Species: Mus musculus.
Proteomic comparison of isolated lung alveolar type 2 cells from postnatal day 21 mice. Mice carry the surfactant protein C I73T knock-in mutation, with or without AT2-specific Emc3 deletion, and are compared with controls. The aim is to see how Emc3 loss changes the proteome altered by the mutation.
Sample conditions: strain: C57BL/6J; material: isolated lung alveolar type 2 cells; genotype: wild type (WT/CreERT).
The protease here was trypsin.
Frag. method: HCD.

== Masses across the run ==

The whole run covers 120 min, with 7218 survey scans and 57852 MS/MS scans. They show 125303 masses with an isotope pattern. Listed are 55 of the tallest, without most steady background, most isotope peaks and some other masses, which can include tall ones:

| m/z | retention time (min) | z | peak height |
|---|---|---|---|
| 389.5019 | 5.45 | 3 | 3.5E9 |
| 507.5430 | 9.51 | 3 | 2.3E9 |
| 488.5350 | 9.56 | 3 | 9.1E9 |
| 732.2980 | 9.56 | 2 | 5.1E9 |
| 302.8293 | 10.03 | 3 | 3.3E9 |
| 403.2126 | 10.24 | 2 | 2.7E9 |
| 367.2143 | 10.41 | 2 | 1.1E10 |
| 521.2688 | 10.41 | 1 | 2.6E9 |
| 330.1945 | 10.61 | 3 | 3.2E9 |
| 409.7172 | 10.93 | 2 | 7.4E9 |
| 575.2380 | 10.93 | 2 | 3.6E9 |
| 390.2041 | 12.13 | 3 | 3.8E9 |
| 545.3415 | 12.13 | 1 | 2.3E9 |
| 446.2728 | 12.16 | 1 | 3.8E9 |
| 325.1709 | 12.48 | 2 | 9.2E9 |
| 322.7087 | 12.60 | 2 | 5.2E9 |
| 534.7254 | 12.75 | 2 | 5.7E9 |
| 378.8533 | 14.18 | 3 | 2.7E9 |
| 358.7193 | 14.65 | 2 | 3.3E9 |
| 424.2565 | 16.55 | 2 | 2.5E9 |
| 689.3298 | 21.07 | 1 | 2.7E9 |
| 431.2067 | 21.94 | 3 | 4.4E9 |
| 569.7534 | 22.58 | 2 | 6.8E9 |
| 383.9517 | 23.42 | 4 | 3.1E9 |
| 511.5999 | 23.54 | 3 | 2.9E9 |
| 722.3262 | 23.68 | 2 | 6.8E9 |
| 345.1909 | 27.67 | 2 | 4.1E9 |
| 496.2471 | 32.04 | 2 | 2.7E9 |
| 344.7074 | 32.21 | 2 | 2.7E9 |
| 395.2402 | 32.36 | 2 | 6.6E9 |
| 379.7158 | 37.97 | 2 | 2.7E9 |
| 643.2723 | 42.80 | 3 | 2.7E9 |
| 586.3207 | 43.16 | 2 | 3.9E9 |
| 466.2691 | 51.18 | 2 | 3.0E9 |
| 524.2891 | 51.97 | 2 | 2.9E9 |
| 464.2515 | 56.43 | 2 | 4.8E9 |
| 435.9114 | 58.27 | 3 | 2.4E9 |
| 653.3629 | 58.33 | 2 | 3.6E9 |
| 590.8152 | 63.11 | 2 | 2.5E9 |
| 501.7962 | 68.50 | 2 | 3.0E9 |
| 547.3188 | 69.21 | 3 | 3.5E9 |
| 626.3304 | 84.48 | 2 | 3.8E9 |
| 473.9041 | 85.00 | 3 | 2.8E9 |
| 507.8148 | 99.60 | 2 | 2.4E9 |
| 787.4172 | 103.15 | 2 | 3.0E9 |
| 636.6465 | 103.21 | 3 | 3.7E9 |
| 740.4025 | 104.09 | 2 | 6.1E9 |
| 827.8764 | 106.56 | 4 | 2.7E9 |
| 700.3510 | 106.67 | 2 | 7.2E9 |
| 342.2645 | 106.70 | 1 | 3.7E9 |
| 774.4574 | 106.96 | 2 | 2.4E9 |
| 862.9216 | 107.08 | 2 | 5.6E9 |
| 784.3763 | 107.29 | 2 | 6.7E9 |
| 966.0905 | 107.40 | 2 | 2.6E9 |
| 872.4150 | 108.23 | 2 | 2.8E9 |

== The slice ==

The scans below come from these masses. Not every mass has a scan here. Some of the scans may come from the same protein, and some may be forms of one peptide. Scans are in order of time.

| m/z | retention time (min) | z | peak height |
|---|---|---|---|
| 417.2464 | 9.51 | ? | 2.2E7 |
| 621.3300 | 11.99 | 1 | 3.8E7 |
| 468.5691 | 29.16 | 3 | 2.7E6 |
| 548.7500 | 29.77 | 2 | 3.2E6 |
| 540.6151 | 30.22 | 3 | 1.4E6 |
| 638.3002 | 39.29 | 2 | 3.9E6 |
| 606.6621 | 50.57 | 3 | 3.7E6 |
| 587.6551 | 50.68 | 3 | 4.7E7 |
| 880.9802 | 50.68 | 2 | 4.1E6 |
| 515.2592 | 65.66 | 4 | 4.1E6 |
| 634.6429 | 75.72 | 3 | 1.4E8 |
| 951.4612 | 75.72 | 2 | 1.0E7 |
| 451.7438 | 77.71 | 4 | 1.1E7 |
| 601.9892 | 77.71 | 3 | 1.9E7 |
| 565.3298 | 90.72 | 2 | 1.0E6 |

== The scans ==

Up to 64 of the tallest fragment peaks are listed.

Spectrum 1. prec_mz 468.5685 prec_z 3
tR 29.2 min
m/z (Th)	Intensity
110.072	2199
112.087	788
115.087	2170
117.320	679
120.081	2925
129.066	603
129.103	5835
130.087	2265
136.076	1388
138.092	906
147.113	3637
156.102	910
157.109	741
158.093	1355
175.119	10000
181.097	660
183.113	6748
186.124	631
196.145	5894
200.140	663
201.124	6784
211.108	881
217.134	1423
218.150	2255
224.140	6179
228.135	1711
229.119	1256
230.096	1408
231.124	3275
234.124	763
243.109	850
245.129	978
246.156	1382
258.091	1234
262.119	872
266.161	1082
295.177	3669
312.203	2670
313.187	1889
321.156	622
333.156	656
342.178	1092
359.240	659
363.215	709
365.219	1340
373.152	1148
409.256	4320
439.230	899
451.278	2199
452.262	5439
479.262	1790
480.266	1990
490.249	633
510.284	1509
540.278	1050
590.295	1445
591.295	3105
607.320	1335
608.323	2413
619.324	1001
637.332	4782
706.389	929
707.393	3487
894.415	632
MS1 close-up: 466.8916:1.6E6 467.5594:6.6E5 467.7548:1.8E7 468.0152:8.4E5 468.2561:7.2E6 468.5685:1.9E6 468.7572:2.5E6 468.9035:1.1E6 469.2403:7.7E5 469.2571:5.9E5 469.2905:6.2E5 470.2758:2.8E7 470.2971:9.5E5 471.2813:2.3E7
Leading candidate: KHPFPC[+57.0215]PTTYR, 0.99
Peaks accounted for: {"imm H": 110.072, "imm R-NH3": 112.087, "imm F": 120.081, "imm Y": 136.076, "y1-H2O": 157.109, "y1-NH3": 158.093, "y1": 175.119, "b2": 266.161, "y2-NH3": 321.156, "b3": 363.215, "y3": 439.230, "b4": 510.284, "y4": 540.278, "y5-H2O": 619.324, "y5": 637.332, "y7": 894.415}

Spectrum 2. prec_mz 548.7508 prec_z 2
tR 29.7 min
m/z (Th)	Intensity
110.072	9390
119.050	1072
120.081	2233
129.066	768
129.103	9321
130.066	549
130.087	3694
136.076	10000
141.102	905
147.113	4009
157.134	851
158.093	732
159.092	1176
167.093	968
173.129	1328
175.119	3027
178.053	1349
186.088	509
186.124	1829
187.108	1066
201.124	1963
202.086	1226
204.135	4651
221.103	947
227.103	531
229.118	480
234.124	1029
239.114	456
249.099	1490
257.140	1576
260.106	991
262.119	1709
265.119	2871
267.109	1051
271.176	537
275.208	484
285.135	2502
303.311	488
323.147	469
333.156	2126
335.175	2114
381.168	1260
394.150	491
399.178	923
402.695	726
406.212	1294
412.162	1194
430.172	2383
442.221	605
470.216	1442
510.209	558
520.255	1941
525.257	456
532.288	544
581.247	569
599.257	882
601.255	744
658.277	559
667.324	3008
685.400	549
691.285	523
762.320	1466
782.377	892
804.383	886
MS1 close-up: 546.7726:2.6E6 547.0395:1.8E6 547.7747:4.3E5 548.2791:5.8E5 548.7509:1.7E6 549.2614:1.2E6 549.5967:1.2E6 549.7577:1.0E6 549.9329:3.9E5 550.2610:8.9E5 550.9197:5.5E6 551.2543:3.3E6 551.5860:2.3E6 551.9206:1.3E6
Leading candidate: YEHFNAMGK, 0.99
Peaks accounted for: {"imm H": 110.072, "imm F": 120.081, "y1-H2O": 129.103, "y1-NH3": 130.087, "imm Y": 136.076, "y1": 147.113, "internal NA-CO": 158.093, "internal NA": 186.088, "y2-H2O": 186.124, "y2-NH3": 187.108, "y2": 204.135, "internal FN-CO": 234.124, "internal EH-CO": 239.114, "internal EH-H2O": 249.099, "internal HF-CO": 257.140, "internal AMG": 260.106, "internal FN": 262.119, "a2": 265.119, "internal EH": 267.109, "internal HF": 285.135, "internal FNA": 333.156, "y3": 335.175, "internal HFN": 399.178, "y7++": 402.695, "y4": 406.212, "b3-H2O": 412.162, "b3": 430.172, "internal HFNA": 470.216, "y5": 520.255, "y6": 667.324, "b5": 691.285, "b6": 762.320, "y7": 804.383}

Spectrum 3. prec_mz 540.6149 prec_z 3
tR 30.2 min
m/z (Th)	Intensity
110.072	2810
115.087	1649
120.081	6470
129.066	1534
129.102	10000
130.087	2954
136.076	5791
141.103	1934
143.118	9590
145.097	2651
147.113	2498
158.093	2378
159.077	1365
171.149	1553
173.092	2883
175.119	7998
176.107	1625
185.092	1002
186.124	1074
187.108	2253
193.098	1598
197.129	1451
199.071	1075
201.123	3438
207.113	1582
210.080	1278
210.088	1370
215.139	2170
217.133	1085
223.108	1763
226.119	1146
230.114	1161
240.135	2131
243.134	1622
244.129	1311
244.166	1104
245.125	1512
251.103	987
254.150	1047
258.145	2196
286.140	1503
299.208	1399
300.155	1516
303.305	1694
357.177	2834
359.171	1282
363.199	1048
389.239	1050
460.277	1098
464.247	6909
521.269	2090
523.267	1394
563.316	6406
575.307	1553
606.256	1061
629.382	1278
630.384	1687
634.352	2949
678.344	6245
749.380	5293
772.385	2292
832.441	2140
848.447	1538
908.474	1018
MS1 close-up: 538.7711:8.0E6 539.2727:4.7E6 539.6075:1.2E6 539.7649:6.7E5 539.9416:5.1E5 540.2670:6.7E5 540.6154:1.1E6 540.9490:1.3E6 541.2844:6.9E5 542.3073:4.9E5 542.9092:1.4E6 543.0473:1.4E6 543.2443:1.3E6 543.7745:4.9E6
Leading candidate: LK[+57.0215]EDTQVADVTTSR, 0.50; or [+57.0215]-LKEDTQVADVTTSR, 0.20
Peaks accounted for, assuming the first: {"b2-H2O++": 141.103, "y1-NH3": 158.093, "y1": 175.119, "y2-NH3": 245.125, "internal VAD": 286.140, "b2": 299.208, "y3": 363.199, "y4": 464.247, "y5": 563.316, "y6": 678.344, "y7": 749.380, "b6": 772.385, "y8": 848.447}

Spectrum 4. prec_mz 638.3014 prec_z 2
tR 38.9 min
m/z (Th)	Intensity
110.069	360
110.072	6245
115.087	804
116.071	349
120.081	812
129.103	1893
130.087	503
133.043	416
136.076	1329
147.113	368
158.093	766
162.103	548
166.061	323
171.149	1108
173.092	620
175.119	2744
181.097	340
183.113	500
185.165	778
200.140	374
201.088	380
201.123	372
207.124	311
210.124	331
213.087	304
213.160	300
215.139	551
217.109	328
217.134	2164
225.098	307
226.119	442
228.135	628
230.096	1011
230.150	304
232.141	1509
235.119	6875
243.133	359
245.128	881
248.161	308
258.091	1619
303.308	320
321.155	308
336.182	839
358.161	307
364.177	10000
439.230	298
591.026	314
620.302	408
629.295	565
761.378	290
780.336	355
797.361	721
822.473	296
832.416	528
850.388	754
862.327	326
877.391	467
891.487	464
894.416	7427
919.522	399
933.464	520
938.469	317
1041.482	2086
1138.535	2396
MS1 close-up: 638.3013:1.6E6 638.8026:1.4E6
Relative to scan 1, the neutral mass is about 128.10 Da lighter. Shared peaks include that scan's y1, y3 and y7. Moved by the same mass: scan 1's b3 to 235.119 (b2 here).
Leading candidate: HPFPC[+57.0215]PTTYR, 0.99
Peaks accounted for: {"imm H": 110.072, "imm F": 120.081, "imm C(cam)": 133.043, "imm Y": 136.076, "y1-NH3": 158.093, "y1": 175.119, "a2": 207.124, "b2-H2O": 217.109, "internal PF-CO": 217.134, "internal PC[+57.0215]-CO": 230.096, "b2": 235.119, "internal PF": 245.128, "internal PC[+57.0215]": 258.091, "y2-NH3": 321.155, "b3-H2O": 364.177, "y3": 439.230, "y5-NH3": 620.302, "precursor-H2O++": 629.295, "y6-NH3": 780.336, "y6": 797.361, "y7-NH3": 877.391, "y7": 894.416, "y8": 1041.482, "y9": 1138.535}

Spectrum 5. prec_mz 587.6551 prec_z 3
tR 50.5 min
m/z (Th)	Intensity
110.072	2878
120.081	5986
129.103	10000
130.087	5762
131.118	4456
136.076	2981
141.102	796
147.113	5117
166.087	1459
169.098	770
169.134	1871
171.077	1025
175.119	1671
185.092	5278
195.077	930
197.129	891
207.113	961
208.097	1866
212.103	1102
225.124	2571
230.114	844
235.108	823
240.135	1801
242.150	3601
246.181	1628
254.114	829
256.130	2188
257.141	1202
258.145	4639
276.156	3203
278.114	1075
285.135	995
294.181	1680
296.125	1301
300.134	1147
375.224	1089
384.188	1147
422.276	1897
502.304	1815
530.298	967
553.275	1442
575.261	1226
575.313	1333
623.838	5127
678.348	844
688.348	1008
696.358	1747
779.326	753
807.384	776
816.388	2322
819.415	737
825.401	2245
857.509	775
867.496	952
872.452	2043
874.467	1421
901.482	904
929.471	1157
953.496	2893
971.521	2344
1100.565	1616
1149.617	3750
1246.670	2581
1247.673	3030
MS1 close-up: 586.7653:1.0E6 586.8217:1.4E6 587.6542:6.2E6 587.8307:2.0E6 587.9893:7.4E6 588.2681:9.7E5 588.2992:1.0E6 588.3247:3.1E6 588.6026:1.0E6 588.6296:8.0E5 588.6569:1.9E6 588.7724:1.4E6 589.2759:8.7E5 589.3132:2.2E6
Leading candidate: IQTTAPPVKESSFVEK, 0.99
Peaks accounted for: {"imm F": 120.081, "y1-H2O": 129.103, "y1-NH3": 130.087, "y1": 147.113, "b2-NH3": 225.124, "b2": 242.150, "y2-H2O": 258.145, "y2": 276.156, "internal PPV": 294.181, "y3": 375.224, "internal PPVK": 422.276, "y10++": 575.313, "y11++": 623.838, "y6-H2O": 678.348, "y6": 696.358, "y7-H2O": 807.384, "y7": 825.401, "y8": 953.496, "y10": 1149.617, "y11": 1246.670, "y11 isotope": 1247.673}

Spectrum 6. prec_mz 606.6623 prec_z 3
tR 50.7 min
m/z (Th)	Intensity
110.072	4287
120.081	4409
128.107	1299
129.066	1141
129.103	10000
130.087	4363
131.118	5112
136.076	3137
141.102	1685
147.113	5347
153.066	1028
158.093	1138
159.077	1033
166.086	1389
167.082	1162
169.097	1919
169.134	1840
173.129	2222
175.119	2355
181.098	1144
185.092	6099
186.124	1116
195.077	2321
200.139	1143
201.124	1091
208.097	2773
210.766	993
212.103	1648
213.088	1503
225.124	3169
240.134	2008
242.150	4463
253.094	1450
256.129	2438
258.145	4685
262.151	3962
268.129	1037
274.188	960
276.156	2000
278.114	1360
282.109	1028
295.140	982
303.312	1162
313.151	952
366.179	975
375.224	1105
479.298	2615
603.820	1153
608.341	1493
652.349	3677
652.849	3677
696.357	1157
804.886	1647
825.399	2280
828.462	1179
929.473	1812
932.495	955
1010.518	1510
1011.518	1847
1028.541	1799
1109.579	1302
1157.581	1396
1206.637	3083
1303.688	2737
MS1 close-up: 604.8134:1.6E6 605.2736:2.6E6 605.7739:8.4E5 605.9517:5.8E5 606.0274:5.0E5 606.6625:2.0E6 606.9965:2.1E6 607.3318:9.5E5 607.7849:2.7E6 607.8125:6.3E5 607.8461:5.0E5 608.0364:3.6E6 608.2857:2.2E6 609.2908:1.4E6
Compared with scan 5, the neutral mass is about 57.02 Da heavier. Shared peaks include that scan's b2, y1, y2, y3, y6 and y7. Shifted by that mass, divided by the ion's charge: scan 5's y8 to 1010.518, y10 to 1206.637, y10++ to 603.820, y11 to 1303.688, y11++ to 652.349.
Leading candidate: IQTTAPPVK[+57.0215]ESSFVEK, 0.75
Peaks accounted for: {"imm F": 120.081, "y1-H2O": 129.103, "y1-NH3": 130.087, "y1": 147.113, "b2-NH3": 225.124, "b2": 242.150, "y2-H2O": 258.145, "y2": 276.156, "y3": 375.224, "internal PPVK[+57.0215]": 479.298, "y10++": 603.820, "internal PPVK[+57.0215]E": 608.341, "y11++": 652.349, "y11++ isotope": 652.849, "y6": 696.357, "y7": 825.399, "y8": 1010.518, "y8 isotope": 1011.518, "y9": 1109.579, "y10": 1206.637, "y11": 1303.688}

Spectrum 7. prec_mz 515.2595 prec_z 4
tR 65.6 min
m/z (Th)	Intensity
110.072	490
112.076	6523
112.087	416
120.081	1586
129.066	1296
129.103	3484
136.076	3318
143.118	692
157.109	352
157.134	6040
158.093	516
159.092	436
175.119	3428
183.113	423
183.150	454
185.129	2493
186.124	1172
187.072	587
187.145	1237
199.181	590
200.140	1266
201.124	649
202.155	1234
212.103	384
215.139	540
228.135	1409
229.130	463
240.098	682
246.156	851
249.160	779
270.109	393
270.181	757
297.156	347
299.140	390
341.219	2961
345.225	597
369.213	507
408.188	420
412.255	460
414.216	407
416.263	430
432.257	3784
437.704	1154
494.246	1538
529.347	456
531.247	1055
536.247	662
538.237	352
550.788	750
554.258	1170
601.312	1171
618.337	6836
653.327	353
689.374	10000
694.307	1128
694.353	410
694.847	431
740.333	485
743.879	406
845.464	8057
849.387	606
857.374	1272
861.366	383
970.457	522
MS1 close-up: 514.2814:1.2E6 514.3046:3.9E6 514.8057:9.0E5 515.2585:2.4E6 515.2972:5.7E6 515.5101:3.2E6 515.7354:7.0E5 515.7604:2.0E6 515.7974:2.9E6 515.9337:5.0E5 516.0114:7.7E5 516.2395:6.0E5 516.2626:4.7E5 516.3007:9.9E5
Leading candidate: EQGKEVGETLLYYGC[+57.0215]RR, 0.90
Peaks accounted for: {"imm R-NH3": 112.087, "imm Y": 136.076, "y1-H2O": 157.109, "y1-NH3": 158.093, "y1": 175.119, "b2-H2O": 240.098, "y6++": 437.704, "y7++": 494.246, "y4-NH3": 531.247, "y8++": 550.788, "b5-H2O": 554.258, "y9++": 601.312, "b6-H2O": 653.327, "y5-NH3": 694.307, "y12++": 743.879, "y6-NH3": 857.374, "y7-NH3": 970.457}

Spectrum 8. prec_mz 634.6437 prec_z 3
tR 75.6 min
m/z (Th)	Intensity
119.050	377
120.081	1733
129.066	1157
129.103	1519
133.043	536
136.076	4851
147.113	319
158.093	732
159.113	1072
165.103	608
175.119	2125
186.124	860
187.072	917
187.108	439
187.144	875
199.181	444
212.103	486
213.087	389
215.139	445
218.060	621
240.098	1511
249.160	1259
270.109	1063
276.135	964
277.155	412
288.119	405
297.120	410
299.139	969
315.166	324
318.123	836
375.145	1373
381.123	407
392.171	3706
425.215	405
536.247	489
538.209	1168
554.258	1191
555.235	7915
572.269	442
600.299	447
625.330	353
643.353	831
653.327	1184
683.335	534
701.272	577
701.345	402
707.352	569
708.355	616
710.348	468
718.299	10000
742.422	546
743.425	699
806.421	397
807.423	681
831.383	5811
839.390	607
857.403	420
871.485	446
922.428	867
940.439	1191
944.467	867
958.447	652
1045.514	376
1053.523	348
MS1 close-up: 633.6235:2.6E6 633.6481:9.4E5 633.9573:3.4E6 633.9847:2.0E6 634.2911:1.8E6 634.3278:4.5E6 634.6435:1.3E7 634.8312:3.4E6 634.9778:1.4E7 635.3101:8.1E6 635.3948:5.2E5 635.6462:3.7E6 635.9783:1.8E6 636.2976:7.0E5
Leading candidate: EQGKEVGETLLYYGC[+57.0215]R, 0.99
Peaks accounted for: {"imm C(cam)": 133.043, "imm Y": 136.076, "y1-NH3": 158.093, "y1": 175.119, "internal GK": 186.124, "internal GE": 187.072, "internal TL-CO": 187.144, "internal TL": 215.139, "internal GC[+57.0215]": 218.060, "b2-H2O": 240.098, "internal LY-CO": 249.160, "internal GET-H2O": 270.109, "internal LY": 277.155, "internal GET": 288.119, "b3-H2O": 297.120, "internal GKE": 315.166, "y2-NH3": 318.123, "y3-NH3": 375.145, "internal YGC[+57.0215]": 381.123, "y3": 392.171, "b4-H2O": 425.215, "y4-NH3": 538.209, "b5-H2O": 554.258, "y4": 555.235, "b5": 572.269, "b6-H2O": 653.327, "y5-NH3": 701.272, "b7-H2O": 710.348, "y5": 718.299, "y6": 831.383, "b8-H2O": 839.390, "b8": 857.403, "b9-H2O": 940.439, "y7": 944.467, "b9": 958.447, "y8": 1045.514, "b10-H2O": 1053.523}

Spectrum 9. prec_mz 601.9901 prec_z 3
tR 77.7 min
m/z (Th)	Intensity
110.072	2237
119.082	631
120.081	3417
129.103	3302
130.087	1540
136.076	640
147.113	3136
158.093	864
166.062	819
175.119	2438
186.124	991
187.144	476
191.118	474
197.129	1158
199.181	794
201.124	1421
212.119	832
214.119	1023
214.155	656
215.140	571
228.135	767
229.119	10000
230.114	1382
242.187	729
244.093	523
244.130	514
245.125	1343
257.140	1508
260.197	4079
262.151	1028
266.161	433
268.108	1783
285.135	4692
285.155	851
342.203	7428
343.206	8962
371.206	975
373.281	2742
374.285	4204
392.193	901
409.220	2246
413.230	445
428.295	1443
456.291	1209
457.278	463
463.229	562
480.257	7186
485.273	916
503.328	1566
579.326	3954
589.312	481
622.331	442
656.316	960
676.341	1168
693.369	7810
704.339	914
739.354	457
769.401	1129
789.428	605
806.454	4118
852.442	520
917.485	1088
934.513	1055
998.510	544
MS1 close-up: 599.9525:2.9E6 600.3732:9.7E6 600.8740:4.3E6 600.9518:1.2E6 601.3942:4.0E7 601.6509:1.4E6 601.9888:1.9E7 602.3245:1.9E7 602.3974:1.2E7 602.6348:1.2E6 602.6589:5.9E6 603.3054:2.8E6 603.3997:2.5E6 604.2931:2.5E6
Leading candidate: FHKDGALTQLNVAFSR, 0.99
Peaks accounted for: {"imm H": 110.072, "imm F": 120.081, "y1-NH3": 158.093, "y1": 175.119, "internal NV-CO": 186.124, "internal LT-CO": 187.144, "internal LT-H2O": 197.129, "internal NV": 214.119, "internal LT": 215.140, "internal LN": 228.135, "internal TQ": 230.114, "internal DGA": 244.093, "internal KD": 244.130, "y2-NH3": 245.125, "a2": 257.140, "y2": 262.151, "internal HK": 266.161, "b2": 285.135, "internal NVA": 285.155, "y3-NH3": 392.193, "y3": 409.220, "b3": 413.230, "y4-NH3": 463.229, "y4": 480.257, "y5": 579.326, "b6": 656.316, "y6-NH3": 676.341, "y6": 693.369, "b7": 769.401, "y7-NH3": 789.428, "y7": 806.454, "b8-H2O": 852.442, "y8-NH3": 917.485, "y8": 934.513, "b9": 998.510}

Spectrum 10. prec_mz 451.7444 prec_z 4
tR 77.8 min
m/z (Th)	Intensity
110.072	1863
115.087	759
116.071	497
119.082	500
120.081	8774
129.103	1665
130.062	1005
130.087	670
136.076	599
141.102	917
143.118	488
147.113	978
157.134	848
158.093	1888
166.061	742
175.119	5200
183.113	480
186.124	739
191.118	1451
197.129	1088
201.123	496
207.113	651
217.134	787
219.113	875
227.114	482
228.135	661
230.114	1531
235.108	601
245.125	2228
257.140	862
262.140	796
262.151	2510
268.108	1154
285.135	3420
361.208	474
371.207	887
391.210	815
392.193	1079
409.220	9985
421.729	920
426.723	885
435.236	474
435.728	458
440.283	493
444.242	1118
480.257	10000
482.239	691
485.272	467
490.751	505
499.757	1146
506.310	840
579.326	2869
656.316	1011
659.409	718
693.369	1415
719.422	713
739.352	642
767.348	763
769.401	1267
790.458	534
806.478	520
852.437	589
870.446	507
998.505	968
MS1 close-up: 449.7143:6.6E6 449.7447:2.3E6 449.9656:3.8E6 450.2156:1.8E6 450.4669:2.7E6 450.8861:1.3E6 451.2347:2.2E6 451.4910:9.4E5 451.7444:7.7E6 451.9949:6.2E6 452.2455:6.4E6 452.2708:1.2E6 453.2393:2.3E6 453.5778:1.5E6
Same neutral mass as scan 9, at another charge and at about the same time. Recurring here: that scan's b7, b9, y1, y2, y3, y4, y5 and y6.
Leading candidate: FHKDGALTQLNVAFSR, 0.99
Peaks accounted for: {"imm H": 110.072, "imm F": 120.081, "y1-NH3": 158.093, "y1": 175.119, "internal AF-CO": 191.118, "internal FS-CO": 207.113, "internal AF": 219.113, "internal LN": 228.135, "internal TQ": 230.114, "internal FS": 235.108, "y2-NH3": 245.125, "b7+++": 257.140, "y2": 262.151, "b2": 285.135, "y3-H2O": 391.210, "y3-NH3": 392.193, "y3": 409.220, "b8-H2O++": 426.723, "b8++": 435.728, "y4": 480.257, "b9-H2O++": 490.751, "b9++": 499.757, "y5": 579.326, "b6": 656.316, "y6": 693.369, "b7": 769.401, "b8-H2O": 852.437, "b8": 870.446, "b9": 998.505}

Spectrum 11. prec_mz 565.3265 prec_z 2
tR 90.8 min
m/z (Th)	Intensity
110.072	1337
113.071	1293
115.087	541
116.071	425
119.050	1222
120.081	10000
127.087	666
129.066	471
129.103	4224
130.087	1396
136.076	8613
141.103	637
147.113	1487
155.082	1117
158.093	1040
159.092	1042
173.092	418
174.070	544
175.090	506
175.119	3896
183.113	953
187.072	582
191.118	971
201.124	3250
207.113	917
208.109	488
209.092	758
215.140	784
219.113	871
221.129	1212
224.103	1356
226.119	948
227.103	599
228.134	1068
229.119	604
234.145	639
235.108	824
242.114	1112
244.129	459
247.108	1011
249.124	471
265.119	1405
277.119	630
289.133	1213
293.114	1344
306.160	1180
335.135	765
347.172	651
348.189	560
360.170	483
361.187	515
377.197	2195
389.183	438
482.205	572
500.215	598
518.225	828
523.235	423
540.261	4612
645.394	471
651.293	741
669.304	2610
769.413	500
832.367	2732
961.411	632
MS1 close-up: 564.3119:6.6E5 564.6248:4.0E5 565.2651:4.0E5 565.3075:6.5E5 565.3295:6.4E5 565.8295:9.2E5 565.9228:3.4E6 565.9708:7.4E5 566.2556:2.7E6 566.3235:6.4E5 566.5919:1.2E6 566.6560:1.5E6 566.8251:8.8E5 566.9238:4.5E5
Leading candidate: KDLM[+15.9949]KHTLK, 0.45
Peaks accounted for: {"imm H": 110.072, "y1-H2O": 129.103, "y1-NH3": 130.087, "y1": 147.113, "b2-H2O": 226.119, "b2-NH3": 227.103, "b2": 244.129, "b6": 769.413}

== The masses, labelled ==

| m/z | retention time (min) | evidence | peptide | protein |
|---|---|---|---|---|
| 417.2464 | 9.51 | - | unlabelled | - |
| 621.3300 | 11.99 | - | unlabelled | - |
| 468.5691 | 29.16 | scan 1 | KHPFPC[+57.0215]PTTYR | Por |
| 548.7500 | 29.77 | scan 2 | YEHFNAMGK | Por |
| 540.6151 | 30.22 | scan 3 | LK[+57.0215]EDTQVADVTTSR (uncertain) | Fasn, if the peptide is right |
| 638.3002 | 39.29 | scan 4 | HPFPC[+57.0215]PTTYR | Por |
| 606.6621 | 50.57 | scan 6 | IQTTAPPVK[+57.0215]ESSFVEK (uncertain) | Por, if the peptide is right |
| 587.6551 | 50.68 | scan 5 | IQTTAPPVKESSFVEK | Por |
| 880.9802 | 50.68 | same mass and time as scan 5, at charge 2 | IQTTAPPVKESSFVEK | Por |
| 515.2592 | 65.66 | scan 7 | EQGKEVGETLLYYGC[+57.0215]RR | Por |
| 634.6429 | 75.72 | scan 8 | EQGKEVGETLLYYGC[+57.0215]R | Por |
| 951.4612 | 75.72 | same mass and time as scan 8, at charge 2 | EQGKEVGETLLYYGC[+57.0215]R | Por |
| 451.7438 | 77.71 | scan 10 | FHKDGALTQLNVAFSR | Por |
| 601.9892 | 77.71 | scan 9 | FHKDGALTQLNVAFSR | Por |
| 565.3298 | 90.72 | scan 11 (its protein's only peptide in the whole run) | KDLM[+15.9949]KHTLK (only a guess) | Xlr, if the peptide is right (rests on one peptide) |

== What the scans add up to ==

- Scans 1, 2, 4, 5, 7, 8, 9 and 10: 7 peptides of NADPH--cytochrome P450 reductase (Por, P37040). These scans cover residues 57-72, 178-186, 358-368, 552-568 and 582-597 of its 678 residues. Scan 6 may belong here too.